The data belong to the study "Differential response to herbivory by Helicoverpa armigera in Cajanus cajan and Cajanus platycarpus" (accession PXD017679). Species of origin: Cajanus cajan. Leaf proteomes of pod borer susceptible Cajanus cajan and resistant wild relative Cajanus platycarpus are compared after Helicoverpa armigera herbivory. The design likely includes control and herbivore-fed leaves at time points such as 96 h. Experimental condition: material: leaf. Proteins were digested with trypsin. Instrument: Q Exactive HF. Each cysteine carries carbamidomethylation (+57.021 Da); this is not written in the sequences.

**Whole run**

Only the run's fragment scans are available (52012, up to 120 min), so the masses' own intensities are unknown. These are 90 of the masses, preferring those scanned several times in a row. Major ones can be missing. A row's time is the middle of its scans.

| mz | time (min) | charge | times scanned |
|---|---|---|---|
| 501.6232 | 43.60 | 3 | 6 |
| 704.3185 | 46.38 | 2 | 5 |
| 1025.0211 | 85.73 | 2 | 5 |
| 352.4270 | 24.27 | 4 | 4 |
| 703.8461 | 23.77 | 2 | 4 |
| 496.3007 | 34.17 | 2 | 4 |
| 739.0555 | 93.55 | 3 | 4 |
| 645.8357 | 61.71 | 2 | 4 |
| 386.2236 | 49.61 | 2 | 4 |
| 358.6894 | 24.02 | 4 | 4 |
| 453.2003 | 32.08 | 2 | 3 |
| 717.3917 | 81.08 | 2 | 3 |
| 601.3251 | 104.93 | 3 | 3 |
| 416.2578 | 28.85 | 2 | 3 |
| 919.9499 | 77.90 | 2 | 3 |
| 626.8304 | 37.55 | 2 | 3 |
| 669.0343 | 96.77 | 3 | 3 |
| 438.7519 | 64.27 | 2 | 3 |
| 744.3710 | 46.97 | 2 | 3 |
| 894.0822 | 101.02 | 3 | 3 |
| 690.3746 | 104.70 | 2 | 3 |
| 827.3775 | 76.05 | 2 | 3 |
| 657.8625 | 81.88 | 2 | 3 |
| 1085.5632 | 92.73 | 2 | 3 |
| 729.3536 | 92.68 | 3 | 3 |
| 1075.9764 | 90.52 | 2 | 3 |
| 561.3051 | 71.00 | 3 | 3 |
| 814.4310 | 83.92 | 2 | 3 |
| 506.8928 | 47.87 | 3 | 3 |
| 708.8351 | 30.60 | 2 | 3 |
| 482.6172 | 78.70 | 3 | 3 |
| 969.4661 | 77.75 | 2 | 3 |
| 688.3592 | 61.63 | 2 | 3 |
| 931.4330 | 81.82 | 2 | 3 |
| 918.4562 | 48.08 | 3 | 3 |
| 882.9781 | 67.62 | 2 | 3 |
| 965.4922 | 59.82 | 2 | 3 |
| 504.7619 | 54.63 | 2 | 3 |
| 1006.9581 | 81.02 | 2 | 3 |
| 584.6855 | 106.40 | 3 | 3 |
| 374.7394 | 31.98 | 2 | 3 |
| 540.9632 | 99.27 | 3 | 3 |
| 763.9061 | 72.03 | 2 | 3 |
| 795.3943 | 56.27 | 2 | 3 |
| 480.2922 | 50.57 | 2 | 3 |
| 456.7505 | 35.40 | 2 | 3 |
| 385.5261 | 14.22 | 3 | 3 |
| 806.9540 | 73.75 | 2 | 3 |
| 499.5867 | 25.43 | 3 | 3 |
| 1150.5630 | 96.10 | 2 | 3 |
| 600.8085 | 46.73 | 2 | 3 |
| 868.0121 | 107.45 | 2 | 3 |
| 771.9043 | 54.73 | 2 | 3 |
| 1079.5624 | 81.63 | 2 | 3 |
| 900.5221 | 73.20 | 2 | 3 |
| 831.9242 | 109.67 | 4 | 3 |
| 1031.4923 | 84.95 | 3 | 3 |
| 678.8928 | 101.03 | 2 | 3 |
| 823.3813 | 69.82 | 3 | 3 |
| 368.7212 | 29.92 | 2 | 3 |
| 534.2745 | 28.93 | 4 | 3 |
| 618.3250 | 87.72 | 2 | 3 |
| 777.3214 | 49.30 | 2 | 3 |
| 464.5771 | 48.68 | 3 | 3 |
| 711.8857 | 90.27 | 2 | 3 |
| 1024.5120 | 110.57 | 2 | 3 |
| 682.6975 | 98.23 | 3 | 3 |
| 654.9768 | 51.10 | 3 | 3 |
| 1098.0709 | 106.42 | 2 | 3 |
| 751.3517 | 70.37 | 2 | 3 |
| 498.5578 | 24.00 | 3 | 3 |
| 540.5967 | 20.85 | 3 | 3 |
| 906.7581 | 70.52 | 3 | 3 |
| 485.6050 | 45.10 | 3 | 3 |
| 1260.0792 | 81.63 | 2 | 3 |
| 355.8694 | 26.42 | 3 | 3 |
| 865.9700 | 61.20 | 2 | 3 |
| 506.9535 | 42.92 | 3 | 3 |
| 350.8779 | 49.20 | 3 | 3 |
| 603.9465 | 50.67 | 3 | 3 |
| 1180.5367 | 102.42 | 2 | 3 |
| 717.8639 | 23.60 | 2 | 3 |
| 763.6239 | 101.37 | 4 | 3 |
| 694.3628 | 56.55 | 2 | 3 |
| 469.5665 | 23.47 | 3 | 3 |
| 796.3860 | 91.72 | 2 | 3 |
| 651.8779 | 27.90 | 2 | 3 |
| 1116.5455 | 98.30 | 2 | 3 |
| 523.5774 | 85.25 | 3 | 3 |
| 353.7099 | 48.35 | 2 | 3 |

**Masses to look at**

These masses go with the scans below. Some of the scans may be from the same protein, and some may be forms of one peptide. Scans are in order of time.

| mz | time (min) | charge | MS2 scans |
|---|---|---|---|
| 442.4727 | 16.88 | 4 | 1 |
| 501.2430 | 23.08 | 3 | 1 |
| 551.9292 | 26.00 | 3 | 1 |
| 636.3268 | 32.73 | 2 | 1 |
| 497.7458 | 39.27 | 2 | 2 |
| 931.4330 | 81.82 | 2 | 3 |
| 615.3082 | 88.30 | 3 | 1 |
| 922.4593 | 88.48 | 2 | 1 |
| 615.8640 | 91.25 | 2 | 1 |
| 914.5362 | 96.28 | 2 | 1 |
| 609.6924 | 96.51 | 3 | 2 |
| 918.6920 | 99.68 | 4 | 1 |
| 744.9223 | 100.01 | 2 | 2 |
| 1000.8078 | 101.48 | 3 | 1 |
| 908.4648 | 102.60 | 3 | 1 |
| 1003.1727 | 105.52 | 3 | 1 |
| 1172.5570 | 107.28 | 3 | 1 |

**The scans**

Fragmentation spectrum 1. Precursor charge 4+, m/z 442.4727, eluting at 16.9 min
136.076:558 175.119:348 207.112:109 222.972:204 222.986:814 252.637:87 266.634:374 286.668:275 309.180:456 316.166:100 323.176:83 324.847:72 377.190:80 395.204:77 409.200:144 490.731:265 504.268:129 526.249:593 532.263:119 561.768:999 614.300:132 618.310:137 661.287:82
Ions assigned:
175.119,y1
316.166,y5(2+)
409.200,y7(2+)
490.731,y8(2+)
526.249,y9(2+)
561.768,y10(2+)
618.310,y11(2+)
395.204,b3
532.263,b4
266.634,b4(2+)
323.176,b5(2+)
614.300,y5-NH3
377.190,b3-H2O
504.268,a4
136.076,Imm-Y
Interpretation: HKEHIAAYGEGNERR
Match probability: 99%
Close rivals: none close

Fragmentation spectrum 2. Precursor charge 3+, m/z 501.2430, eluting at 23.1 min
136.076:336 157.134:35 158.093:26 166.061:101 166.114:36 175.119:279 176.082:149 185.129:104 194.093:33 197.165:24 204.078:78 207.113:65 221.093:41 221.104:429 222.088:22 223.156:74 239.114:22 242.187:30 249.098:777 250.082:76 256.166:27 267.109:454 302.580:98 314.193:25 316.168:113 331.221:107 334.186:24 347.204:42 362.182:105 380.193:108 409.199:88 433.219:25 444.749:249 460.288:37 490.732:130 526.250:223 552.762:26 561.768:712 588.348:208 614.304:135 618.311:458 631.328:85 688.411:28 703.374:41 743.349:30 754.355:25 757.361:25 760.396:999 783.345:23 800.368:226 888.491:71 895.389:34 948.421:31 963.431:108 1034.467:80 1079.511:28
Against scan 1, this peptide measures about 265.15 Da lighter. Shared peaks include scan 1's y1, y5(2+), y7(2+), y8(2+), y9(2+), y10(2+) and y11(2+). Moved by the same mass: that scan's b4 to 267.109 (b2 here).
Ions assigned:
175.119,y1
331.221,y2
166.114,y2(2+)
631.328,y5
316.168,y5(2+)
409.199,y7(2+)
490.732,y8(2+)
526.250,y9(2+)
561.768,y10(2+)
618.311,y11(2+)
267.109,b2
380.193,b3
158.093,y1-NH3
314.193,y2-NH3
614.304,y5-NH3
743.349,y6-NH3
800.368,y7-NH3
963.431,y8-NH3
1034.467,y9-NH3
552.762,y10-H2O(2+)
249.098,b2-H2O
362.182,b3-H2O
433.219,b4-H2O
239.114,a2
157.134,int IA-CO
185.129,int IA
221.093,int YG
256.166,int IAA
136.076,Imm-Y
Interpretation: EHIAAYGEGNERR
Match probability: 99%
Close rivals: none close

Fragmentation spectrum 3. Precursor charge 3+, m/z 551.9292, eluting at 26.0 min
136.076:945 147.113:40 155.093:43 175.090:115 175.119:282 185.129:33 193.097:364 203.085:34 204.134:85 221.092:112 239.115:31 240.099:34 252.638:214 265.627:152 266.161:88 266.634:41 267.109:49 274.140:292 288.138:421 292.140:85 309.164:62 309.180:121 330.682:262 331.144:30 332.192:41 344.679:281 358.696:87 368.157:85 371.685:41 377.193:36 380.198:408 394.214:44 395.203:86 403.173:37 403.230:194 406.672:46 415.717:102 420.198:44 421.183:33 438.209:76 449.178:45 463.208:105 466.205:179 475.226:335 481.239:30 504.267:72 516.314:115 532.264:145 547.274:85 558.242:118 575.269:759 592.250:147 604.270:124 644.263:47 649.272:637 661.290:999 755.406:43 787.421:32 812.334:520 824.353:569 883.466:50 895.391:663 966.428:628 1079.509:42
Ions assigned:
175.119,y1
475.226,y4
604.270,y5
661.290,y6
824.353,y7
895.391,y8
966.428,y9
1079.509,y10
309.164,b2
438.209,b3
575.269,b4
288.138,b4(2+)
344.679,b5(2+)
380.198,b6(2+)
415.717,b7(2+)
644.263,y6-NH3
292.140,b2-NH3
420.198,b3-H2O
421.183,b3-NH3
558.242,b4-NH3
371.685,b6-NH3(2+)
547.274,a4
185.129,int IA
193.097,int YG-CO
221.092,int YG
239.115,int EH-CO
267.109,int EH
136.076,Imm-Y
Interpretation: HK[Carbamyl]EHIAAYGEGNER
Match probability: 65%
Close rivals: [Carbamyl]-HKEHIAAYGEGNER - 20%

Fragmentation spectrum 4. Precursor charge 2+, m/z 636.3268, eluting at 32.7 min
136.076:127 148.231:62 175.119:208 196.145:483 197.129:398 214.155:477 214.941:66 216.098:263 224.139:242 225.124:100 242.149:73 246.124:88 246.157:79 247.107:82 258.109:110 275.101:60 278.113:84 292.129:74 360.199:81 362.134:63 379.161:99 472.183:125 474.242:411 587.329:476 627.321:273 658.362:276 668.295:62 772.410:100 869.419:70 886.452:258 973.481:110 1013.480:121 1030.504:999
Ions assigned:
175.119,y1
246.157,y2
360.199,y3
474.242,y4
587.329,y5
658.362,y6
772.410,y7
886.452,y8
973.481,y9
1030.504,y10
242.149,b2
869.419,y8-NH3
1013.480,y10-NH3
224.139,b2-H2O
225.124,b2-NH3
668.295,b7-NH3
214.155,a2
627.321,p-H2O(2+)
Interpretation: QIGSNNALNNAR
Match probability: 99%
Close rivals: none close

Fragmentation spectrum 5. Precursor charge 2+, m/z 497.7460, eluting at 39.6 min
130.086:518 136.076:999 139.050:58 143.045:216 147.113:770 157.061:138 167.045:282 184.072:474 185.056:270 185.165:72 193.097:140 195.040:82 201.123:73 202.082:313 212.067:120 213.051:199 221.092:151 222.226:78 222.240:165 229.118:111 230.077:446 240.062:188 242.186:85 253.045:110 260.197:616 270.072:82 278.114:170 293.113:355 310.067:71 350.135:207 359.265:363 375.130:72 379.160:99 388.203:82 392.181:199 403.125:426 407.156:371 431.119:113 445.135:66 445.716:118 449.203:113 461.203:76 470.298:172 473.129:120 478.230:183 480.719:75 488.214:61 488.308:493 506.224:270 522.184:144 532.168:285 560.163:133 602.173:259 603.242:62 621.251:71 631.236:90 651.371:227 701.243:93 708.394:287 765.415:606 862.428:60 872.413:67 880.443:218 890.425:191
Ions assigned:
147.113,y1
260.197,y2
359.265,y3
488.308,y4
651.371,y5
708.394,y6
765.415,y7
880.443,y8
230.077,b2
130.086,y1-NH3
242.186,y2-H2O
470.298,y4-H2O
862.428,y8-H2O
212.067,b2-H2O
213.051,b2-NH3
270.072,b3-NH3
202.082,a2
193.097,int GY-CO
201.123,int EV-CO
221.092,int GY
229.118,int EV
278.114,int GGY
293.113,int YE
350.135,int GYE
392.181,int YEV
407.156,int GGYE
449.203,int GYEV
136.076,Imm-Y
Interpretation: NDGGYEVIK
Match probability: 99%
Close rivals: none close

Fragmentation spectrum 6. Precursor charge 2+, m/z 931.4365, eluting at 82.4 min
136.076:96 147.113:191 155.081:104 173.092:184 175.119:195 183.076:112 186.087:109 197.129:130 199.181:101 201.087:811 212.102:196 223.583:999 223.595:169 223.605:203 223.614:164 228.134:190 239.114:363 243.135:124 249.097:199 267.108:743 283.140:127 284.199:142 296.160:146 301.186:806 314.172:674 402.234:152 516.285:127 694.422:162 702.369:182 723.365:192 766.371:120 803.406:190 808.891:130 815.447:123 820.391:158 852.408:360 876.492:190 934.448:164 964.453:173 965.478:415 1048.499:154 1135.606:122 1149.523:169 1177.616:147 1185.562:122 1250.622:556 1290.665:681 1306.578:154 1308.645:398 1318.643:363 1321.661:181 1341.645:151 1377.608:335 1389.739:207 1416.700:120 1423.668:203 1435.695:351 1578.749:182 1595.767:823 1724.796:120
Ions assigned:
175.119,y1
516.285,y5
702.369,y6
815.447,y7
1177.616,y10
1308.645,y11
1423.668,y12
1595.767,y14
1724.796,y15
267.108,b2
1578.749,y14-NH3
249.097,b2-H2O
239.114,a2
228.134,int GVA
Interpretation: HETADMNTFLWGVANR
Match probability: 99%
Close rivals: none close

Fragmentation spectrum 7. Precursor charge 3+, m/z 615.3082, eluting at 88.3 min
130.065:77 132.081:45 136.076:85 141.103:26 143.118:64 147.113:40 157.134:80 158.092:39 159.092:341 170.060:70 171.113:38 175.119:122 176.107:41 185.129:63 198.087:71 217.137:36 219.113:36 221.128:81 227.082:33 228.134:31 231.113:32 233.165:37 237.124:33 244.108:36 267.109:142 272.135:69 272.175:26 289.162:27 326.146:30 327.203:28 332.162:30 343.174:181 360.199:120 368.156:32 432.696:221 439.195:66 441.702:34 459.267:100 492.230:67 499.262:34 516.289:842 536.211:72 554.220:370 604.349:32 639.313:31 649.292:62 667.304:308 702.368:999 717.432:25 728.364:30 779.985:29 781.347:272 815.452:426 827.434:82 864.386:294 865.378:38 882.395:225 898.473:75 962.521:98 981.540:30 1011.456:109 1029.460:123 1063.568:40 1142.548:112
Ions assigned:
175.119,y1
289.162,y2
360.199,y3
459.267,y4
516.289,y5
702.368,y6
815.452,y7
962.521,y8
1063.568,y9
267.109,b2
368.156,b3
439.195,b4
554.220,b5
667.304,b6
781.347,b7
882.395,b8
441.702,b8(2+)
1029.460,b9
1142.548,b10
158.092,y1-NH3
272.135,y2-NH3
343.174,y3-NH3
499.262,y5-NH3
536.211,b5-H2O
649.292,b6-H2O
864.386,b8-H2O
432.696,b8-H2O(2+)
1011.456,b9-H2O
639.313,a6
143.118,int VA-CO
171.113,int VA
228.134,int IN
244.108,int WG
159.092,Imm-W
Interpretation: HETADINTFLWGVANR
Match probability: 99%
Close rivals: none close

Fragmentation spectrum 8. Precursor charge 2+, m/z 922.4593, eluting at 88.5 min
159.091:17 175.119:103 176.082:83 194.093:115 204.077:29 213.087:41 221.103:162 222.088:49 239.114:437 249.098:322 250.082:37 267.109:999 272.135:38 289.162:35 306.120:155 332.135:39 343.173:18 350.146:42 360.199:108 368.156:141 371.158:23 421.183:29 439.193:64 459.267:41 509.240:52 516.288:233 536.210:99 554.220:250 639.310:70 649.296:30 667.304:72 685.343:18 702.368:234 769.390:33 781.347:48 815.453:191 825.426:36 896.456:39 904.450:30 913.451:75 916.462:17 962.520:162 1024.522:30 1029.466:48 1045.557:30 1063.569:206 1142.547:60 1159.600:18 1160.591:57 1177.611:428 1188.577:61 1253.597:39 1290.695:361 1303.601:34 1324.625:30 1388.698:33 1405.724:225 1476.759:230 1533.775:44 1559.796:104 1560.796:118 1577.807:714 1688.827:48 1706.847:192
The same neutral mass as scan 7, in a different charge state and at about the same time. The peaks in common include scan 7's y2, y3, y4, y5, y6, y7, y8 and y9.
Ions assigned:
175.119,y1
289.162,y2
360.199,y3
459.267,y4
516.288,y5
702.368,y6
815.453,y7
962.520,y8
1063.569,y9
1177.611,y10
1290.695,y11
1405.724,y12
1476.759,y13
1577.807,y14
1706.847,y15
267.109,b2
368.156,b3
439.193,b4
554.220,b5
667.304,b6
781.347,b7
1029.466,b9
1142.547,b10
272.135,y2-NH3
343.173,y3-NH3
685.343,y6-NH3
1045.557,y9-H2O
1159.600,y10-H2O
1160.591,y10-NH3
1388.698,y12-NH3
1559.796,y14-H2O
1688.827,y15-H2O
249.098,b2-H2O
350.146,b3-H2O
421.183,b4-H2O
536.210,b5-H2O
649.296,b6-H2O
239.114,a2
639.310,a6
913.451,p-H2O(2+)
159.091,Imm-W
1560.796,y14-H2O iso1
Interpretation: HETADINTFLWGVANR
Match probability: 99%
Close rivals: none close
Looks chimeric with: ASFSEANDQAAFDFLGR/2 at m/z 923.42, with y7 825.426, y8 896.456, y9 1024.522, y11 1253.597, y12 1324.625

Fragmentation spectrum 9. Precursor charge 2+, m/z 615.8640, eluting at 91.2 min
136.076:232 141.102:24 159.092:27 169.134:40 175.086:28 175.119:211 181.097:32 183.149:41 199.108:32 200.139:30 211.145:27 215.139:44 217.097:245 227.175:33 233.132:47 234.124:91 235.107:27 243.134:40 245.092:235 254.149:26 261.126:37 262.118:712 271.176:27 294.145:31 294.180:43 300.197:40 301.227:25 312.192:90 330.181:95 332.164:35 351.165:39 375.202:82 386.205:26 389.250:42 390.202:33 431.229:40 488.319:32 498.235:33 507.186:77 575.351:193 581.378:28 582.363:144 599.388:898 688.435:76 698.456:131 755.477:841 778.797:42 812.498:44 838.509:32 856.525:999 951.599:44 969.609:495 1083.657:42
Ions assigned:
175.119,y1
599.388,y5
300.197,y5(2+)
698.456,y6
755.477,y7
856.525,y8
969.609,y9
1083.657,y10
262.118,b2
375.202,b3
271.176,y2-NH3
581.378,y5-H2O
582.363,y5-NH3
838.509,y8-H2O
951.599,y9-H2O
245.092,b2-NH3
234.124,a2
181.097,int PT-H2O
199.108,int PT
215.139,int LT
227.175,int LI
254.149,int GVP
294.180,int PTL-H2O
312.192,int PTL
386.205,int NLTG
Interpretation: FNLTGVPTLIR
Match probability: 99%
Close rivals: none close

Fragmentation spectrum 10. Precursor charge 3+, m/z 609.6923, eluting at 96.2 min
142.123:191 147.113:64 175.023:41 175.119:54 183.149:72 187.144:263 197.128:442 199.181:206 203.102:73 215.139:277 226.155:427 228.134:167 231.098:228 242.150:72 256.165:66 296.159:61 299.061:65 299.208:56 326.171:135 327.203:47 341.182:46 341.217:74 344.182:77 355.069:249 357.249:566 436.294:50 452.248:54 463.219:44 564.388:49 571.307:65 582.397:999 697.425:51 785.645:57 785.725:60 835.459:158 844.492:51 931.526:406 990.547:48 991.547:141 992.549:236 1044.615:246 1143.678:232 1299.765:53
Ions assigned:
147.113,y1
357.249,y3
582.397,y5
697.425,y6
844.492,y7
931.526,y8
1044.615,y9
1143.678,y10
1299.765,y12
215.139,b2
344.182,b3
197.128,b2-H2O
326.171,b3-H2O
187.144,a2
203.102,int TE-CO
226.155,int PK
228.134,int AGV
231.098,int TE
242.150,int IAG
256.165,int GVV
327.203,int AGVV
341.182,int DPK
341.217,int IAGV
436.294,int PKPI
463.219,int LSFD
Interpretation: ITEIAGVVLSFDPKPIK
Match probability: 99%
Close rivals: none close

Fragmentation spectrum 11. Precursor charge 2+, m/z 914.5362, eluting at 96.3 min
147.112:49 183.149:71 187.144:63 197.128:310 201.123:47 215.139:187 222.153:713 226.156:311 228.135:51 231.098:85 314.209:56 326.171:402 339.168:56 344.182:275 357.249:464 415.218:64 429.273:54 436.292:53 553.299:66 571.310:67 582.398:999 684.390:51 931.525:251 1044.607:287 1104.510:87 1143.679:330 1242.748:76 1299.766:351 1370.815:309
Ions assigned:
147.112,y1
357.249,y3
582.398,y5
931.525,y8
1044.607,y9
1143.679,y10
1242.748,y11
1299.766,y12
1370.815,y13
215.139,b2
344.182,b3
684.390,b7
197.128,b2-H2O
326.171,b3-H2O
187.144,a2
201.123,int LS
226.156,int PK
228.135,int AGV
231.098,int TE
415.218,int TEIA
436.292,int PKPI
Interpretation: ITEIAGVVLSFDPKPIK selected as M+1
Match probability: 99%
Close rivals: none close

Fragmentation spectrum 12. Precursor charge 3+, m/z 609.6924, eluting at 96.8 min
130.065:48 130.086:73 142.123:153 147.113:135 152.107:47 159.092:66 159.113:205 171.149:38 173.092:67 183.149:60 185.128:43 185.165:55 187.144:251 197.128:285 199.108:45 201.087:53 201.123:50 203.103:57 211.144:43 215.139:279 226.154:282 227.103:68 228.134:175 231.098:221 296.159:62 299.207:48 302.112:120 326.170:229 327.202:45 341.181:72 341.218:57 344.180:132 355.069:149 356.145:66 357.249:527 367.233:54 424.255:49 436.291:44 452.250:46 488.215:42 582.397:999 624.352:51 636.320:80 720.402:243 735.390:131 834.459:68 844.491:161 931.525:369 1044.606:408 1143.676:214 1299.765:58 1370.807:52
Same precursor as scan 10. Shared peaks include scan 10's y1, y3, y5, y7, y8, y9, y10 and y12.
Ions assigned:
147.113,y1
357.249,y3
582.397,y5
844.491,y7
931.525,y8
1044.606,y9
1143.676,y10
1299.765,y12
1370.807,y13
215.139,b2
344.180,b3
130.086,y1-NH3
197.128,b2-H2O
326.170,b3-H2O
187.144,a2
183.149,int PI-CO
185.128,int IA
201.123,int LS
203.103,int TE-CO
211.144,int PI
226.154,int PK
228.134,int AGV
231.098,int TE
327.202,int AGVV
341.181,int DPK
341.218,int IAGV
436.291,int PKPI
Interpretation: ITEIAGVVLSFDPKPIK
Match probability: 99%
Close rivals: none close

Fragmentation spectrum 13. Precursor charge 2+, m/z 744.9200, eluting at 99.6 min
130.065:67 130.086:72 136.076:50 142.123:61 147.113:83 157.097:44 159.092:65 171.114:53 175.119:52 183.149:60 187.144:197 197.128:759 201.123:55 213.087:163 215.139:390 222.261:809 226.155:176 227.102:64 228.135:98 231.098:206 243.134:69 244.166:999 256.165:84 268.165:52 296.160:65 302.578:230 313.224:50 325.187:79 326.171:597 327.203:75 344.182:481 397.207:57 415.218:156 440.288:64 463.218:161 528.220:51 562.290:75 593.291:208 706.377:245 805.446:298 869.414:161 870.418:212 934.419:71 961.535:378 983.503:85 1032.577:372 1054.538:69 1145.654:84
Relative to scan 10, the neutral mass is about 338.23 Da lighter. Shared peaks include that scan's b2, b3 and y1. Moved by the same mass: that scan's y5 to 244.166 (y2 here), y8 to 593.291 (y5 here), y9 to 706.377 (y6 here), y10 to 805.446 (y7 here), y12 to 961.535 (y9 here).
Ions assigned:
147.113,y1
244.166,y2
593.291,y5
706.377,y6
805.446,y7
961.535,y9
1032.577,y10
1145.654,y11
215.139,b2
344.182,b3
130.086,y1-NH3
226.155,y2-H2O
197.128,b2-H2O
326.171,b3-H2O
187.144,a2
157.097,int GV
201.123,int LS
213.087,int DP
228.135,int AGV
231.098,int TE
243.134,int EI
256.165,int GVV
327.203,int AGVV
415.218,int TEIA
463.218,int LSFD
Interpretation: ITEIAGVVLSFDPK
Match probability: 99%
Close rivals: none close

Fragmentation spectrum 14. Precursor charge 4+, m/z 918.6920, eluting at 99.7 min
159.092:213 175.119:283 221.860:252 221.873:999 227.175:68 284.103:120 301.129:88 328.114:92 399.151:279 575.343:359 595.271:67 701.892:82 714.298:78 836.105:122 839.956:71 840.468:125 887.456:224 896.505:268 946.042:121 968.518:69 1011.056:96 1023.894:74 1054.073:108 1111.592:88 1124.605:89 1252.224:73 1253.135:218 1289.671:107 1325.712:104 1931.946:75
Ions assigned:
175.119,y1
575.343,y4
701.892,y11(2+)
839.956,y13(2+)
896.505,y14(2+)
946.042,y15(2+)
1054.073,y17(2+)
1111.592,y18(2+)
1253.135,y21(2+)
301.129,b2
284.103,b2-NH3
227.175,int II
399.151,int PGED
159.092,Imm-W
Interpretation: WNYDGSSTGQAPGEDSEVIIYPQAIFRDPFRR
Match probability: 90%
Close rivals: none close

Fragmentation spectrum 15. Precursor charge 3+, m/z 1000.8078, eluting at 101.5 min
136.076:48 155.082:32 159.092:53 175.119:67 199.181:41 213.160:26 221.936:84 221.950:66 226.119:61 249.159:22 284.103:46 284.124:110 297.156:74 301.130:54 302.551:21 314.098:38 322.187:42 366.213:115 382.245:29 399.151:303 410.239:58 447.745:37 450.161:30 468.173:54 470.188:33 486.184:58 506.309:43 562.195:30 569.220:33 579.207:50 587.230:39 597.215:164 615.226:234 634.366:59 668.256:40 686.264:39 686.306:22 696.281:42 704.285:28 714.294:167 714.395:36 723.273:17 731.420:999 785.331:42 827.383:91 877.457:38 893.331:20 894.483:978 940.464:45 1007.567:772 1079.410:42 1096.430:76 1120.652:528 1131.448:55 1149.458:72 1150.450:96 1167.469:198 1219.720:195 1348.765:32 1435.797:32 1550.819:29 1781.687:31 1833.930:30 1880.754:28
Compared with scan 14, the neutral mass is about 671.34 Da lighter. The peaks in common include that scan's b2 and y1. Shifted by that mass, divided by the ion's charge: scan 14's y11(2+) to 366.213 (y6(2+) here).
Ions assigned:
175.119,y1
322.187,y2
506.309,y4
634.366,y5
731.420,y6
366.213,y6(2+)
894.483,y7
447.745,y7(2+)
1007.567,y8
1120.652,y9
1219.720,y10
1348.765,y11
1435.797,y12
1550.819,y13
1833.930,y16
301.130,b2
723.273,b6
1096.430,b10
1167.469,b11
1781.687,b17
1880.754,b18
714.395,y6-NH3
877.457,y7-NH3
284.103,b2-NH3
562.195,b4-NH3
1079.410,b10-NH3
1149.458,b11-H2O
1150.450,b11-NH3
155.082,int PG
213.160,int VI
226.119,int PQ
284.124,int PGE
297.156,int QAP
399.151,int PGED
410.239,int PQAI
450.161,int NYDG
486.184,int PGEDS
615.226,int PGEDSE
136.076,Imm-Y
159.092,Imm-W
Interpretation: WNYDGSSTGQAPGEDSEVIIYPQAIFR
Match probability: 99%
Close rivals: none close

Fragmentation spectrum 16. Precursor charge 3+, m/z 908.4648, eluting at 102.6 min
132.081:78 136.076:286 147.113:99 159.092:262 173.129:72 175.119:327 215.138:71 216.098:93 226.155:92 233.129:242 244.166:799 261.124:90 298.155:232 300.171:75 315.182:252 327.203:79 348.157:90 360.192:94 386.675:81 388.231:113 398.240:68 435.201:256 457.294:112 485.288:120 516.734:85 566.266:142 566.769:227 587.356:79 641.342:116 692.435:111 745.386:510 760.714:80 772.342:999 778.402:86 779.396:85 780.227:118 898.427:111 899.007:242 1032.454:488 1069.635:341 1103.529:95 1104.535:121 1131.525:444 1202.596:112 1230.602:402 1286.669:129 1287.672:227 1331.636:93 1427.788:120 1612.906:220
Ions assigned:
244.166,y2
772.342,b7
386.675,b7(2+)
435.201,b8(2+)
1032.454,b9
516.734,b9(2+)
1131.525,b10
566.266,b10(2+)
1230.602,b11
1331.636,b12
226.155,y2-H2O
1427.788,y13-CH4SO
1103.529,a10
1202.596,a11
215.138,int TI
216.098,int NT
233.129,int PY-CO
261.124,int PY
300.171,int LW
315.182,int WK
348.157,int SM[Oxidation]I
360.192,int PYV
136.076,Imm-Y
159.092,Imm-W
566.769,b10(2+) iso1
1104.535,a10 iso1
Interpretation: RPASNMDPYVVTSM[Oxidation]IANTTILWKP selected as M+2
Match probability: 90%
Close rivals: none close

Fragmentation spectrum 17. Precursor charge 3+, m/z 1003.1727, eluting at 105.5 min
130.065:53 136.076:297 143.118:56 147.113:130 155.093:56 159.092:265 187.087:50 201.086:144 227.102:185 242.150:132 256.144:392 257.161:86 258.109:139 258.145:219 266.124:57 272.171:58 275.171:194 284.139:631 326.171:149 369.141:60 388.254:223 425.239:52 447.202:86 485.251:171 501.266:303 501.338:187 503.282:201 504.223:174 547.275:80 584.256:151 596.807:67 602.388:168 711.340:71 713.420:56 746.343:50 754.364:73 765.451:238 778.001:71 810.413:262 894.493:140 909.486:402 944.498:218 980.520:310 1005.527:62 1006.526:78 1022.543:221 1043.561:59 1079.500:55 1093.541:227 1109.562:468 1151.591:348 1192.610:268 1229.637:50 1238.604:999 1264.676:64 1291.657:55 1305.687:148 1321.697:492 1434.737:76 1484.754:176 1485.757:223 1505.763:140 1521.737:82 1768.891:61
Ions assigned:
147.113,y1
485.251,b4
711.340,b6
810.413,b7
909.486,b8
980.520,b9
1109.562,b10
1238.604,b11
1521.737,b13
503.282,y8-H2O(2+)
1305.687,y11-NH3
326.171,int PEV
425.239,int PEVV
447.202,int PWY
504.223,int PWYG
136.076,Imm-Y
159.092,Imm-W
Interpretation: IFSHPEVVAEEPWYGIEQ[Deamidated]EYTLLKK selected as M+1
Match probability: 80%
Close rivals: none close

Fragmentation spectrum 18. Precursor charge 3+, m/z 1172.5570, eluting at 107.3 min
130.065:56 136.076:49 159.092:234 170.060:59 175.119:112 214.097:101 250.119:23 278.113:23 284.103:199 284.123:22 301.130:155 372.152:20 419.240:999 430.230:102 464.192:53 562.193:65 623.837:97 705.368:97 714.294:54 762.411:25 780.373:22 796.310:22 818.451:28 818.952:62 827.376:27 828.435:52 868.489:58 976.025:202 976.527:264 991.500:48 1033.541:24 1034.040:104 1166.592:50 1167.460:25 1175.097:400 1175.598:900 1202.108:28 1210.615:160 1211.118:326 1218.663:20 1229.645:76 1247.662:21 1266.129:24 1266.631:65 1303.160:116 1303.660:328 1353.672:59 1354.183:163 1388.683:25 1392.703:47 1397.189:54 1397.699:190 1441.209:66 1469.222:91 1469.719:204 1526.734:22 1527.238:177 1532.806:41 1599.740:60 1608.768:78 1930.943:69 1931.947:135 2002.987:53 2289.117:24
Against scan 14, this peptide measures about 156.09 Da lighter. The peaks in common include scan 14's b2 and y1. Moved by the same mass, divided by the ion's charge: that scan's y11(2+) to 623.837 (y10(2+) here), y14(2+) to 818.451 (y13(2+) here), y17(2+) to 976.025 (y16(2+) here), y18(2+) to 1033.541 (y17(2+) here), y21(2+) to 1175.097 (y20(2+) here).
Ions assigned:
175.119,y1
419.240,y3
623.837,y10(2+)
705.368,y11(2+)
818.451,y13(2+)
976.025,y16(2+)
1033.541,y17(2+)
1175.097,y20(2+)
1210.615,y21(2+)
1303.160,y23(2+)
1353.672,y24(2+)
1397.189,y25(2+)
1469.222,y27(2+)
1526.734,y28(2+)
301.130,b2
464.192,b3
1167.460,b11
1229.645,y10-NH3
1392.703,y11-NH3
1166.592,y20-NH3(2+)
1202.108,y21-NH3(2+)
1266.129,y22-NH3(2+)
1388.683,y25-NH3(2+)
1599.740,y29-NH3(2+)
284.103,b2-NH3
562.193,b4-NH3
250.119,int NY-CO
278.113,int NY
284.123,int PGE
136.076,Imm-Y
159.092,Imm-W
976.527,y16(2+) iso1
1175.598,y20(2+) iso1
1211.118,y21(2+) iso1
1266.631,y22-NH3(2+) iso1
1303.660,y23(2+) iso1
1354.183,y24(2+) iso1
1469.719,y27(2+) iso1
Interpretation: WNYDGSSTGQAPGEDSEVIIYPQAIFRDPFR
Match probability: 99%
Close rivals: none close

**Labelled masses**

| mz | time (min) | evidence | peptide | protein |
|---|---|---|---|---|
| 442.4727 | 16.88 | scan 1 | HKEHIAAYGEGNERR | Glutamine synthetase (A0A151U9S3) |
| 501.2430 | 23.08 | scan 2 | EHIAAYGEGNERR | Glutamine synthetase (A0A151U9S3) |
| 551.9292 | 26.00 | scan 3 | HK[Carbamyl]EHIAAYGEGNER (site uncertain) | Glutamine synthetase (A0A151U9S3) |
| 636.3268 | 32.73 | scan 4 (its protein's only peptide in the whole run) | QIGSNNALNNAR | Small ribosomal subunit protein uS5c (A0A151UAJ5) (rests on one peptide) |
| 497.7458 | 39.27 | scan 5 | NDGGYEVIK | Glutamine synthetase (A0A151U9S3) |
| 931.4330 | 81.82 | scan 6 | HETADMNTFLWGVANR | a variant or close relative of Glutamine synthetase (A0A151U9S3) |
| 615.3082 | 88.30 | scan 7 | HETADINTFLWGVANR | Glutamine synthetase (A0A151U9S3) |
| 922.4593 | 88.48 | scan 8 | HETADINTFLWGVANR | Glutamine synthetase (A0A151U9S3) |
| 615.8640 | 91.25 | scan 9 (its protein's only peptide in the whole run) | FNLTGVPTLIR | Thioredoxin-like protein Clot (A0A151QRI5) (rests on one peptide) |
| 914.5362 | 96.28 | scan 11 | ITEIAGVVLSFDPKPIK selected as M+1 | Glutamine synthetase (A0A151U9S3) |
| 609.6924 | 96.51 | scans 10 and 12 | ITEIAGVVLSFDPKPIK | Glutamine synthetase (A0A151U9S3) |
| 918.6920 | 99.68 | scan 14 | WNYDGSSTGQAPGEDSEVIIYPQAIFRDPFRR | Glutamine synthetase (A0A151U9S3) |
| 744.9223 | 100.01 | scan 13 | ITEIAGVVLSFDPK | Glutamine synthetase (A0A151U9S3) |
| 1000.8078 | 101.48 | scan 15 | WNYDGSSTGQAPGEDSEVIIYPQAIFR | Glutamine synthetase (A0A151U9S3) |
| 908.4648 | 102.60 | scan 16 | RPASNMDPYVVTSM[Oxidation]IANTTILWKP selected as M+2 | Glutamine synthetase (A0A151U9S3) |
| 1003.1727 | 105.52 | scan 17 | IFSHPEVVAEEPWYGIEQ[Deamidated]EYTLLKK selected as M+1 (uncertain) | Glutamine synthetase (A0A151U9S3), if the peptide is right |
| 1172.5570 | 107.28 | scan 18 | WNYDGSSTGQAPGEDSEVIIYPQAIFRDPFR | Glutamine synthetase (A0A151U9S3) |

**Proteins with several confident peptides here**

- Scans 1, 2, 3, 5, 6, 7, 8, 10, 11, 12, 13, 14, 15, 16 and 18: 12 peptides of Glutamine synthetase (KK1_020174, A0A151U9S3) or of its close relatives. Scan 17 may belong here too.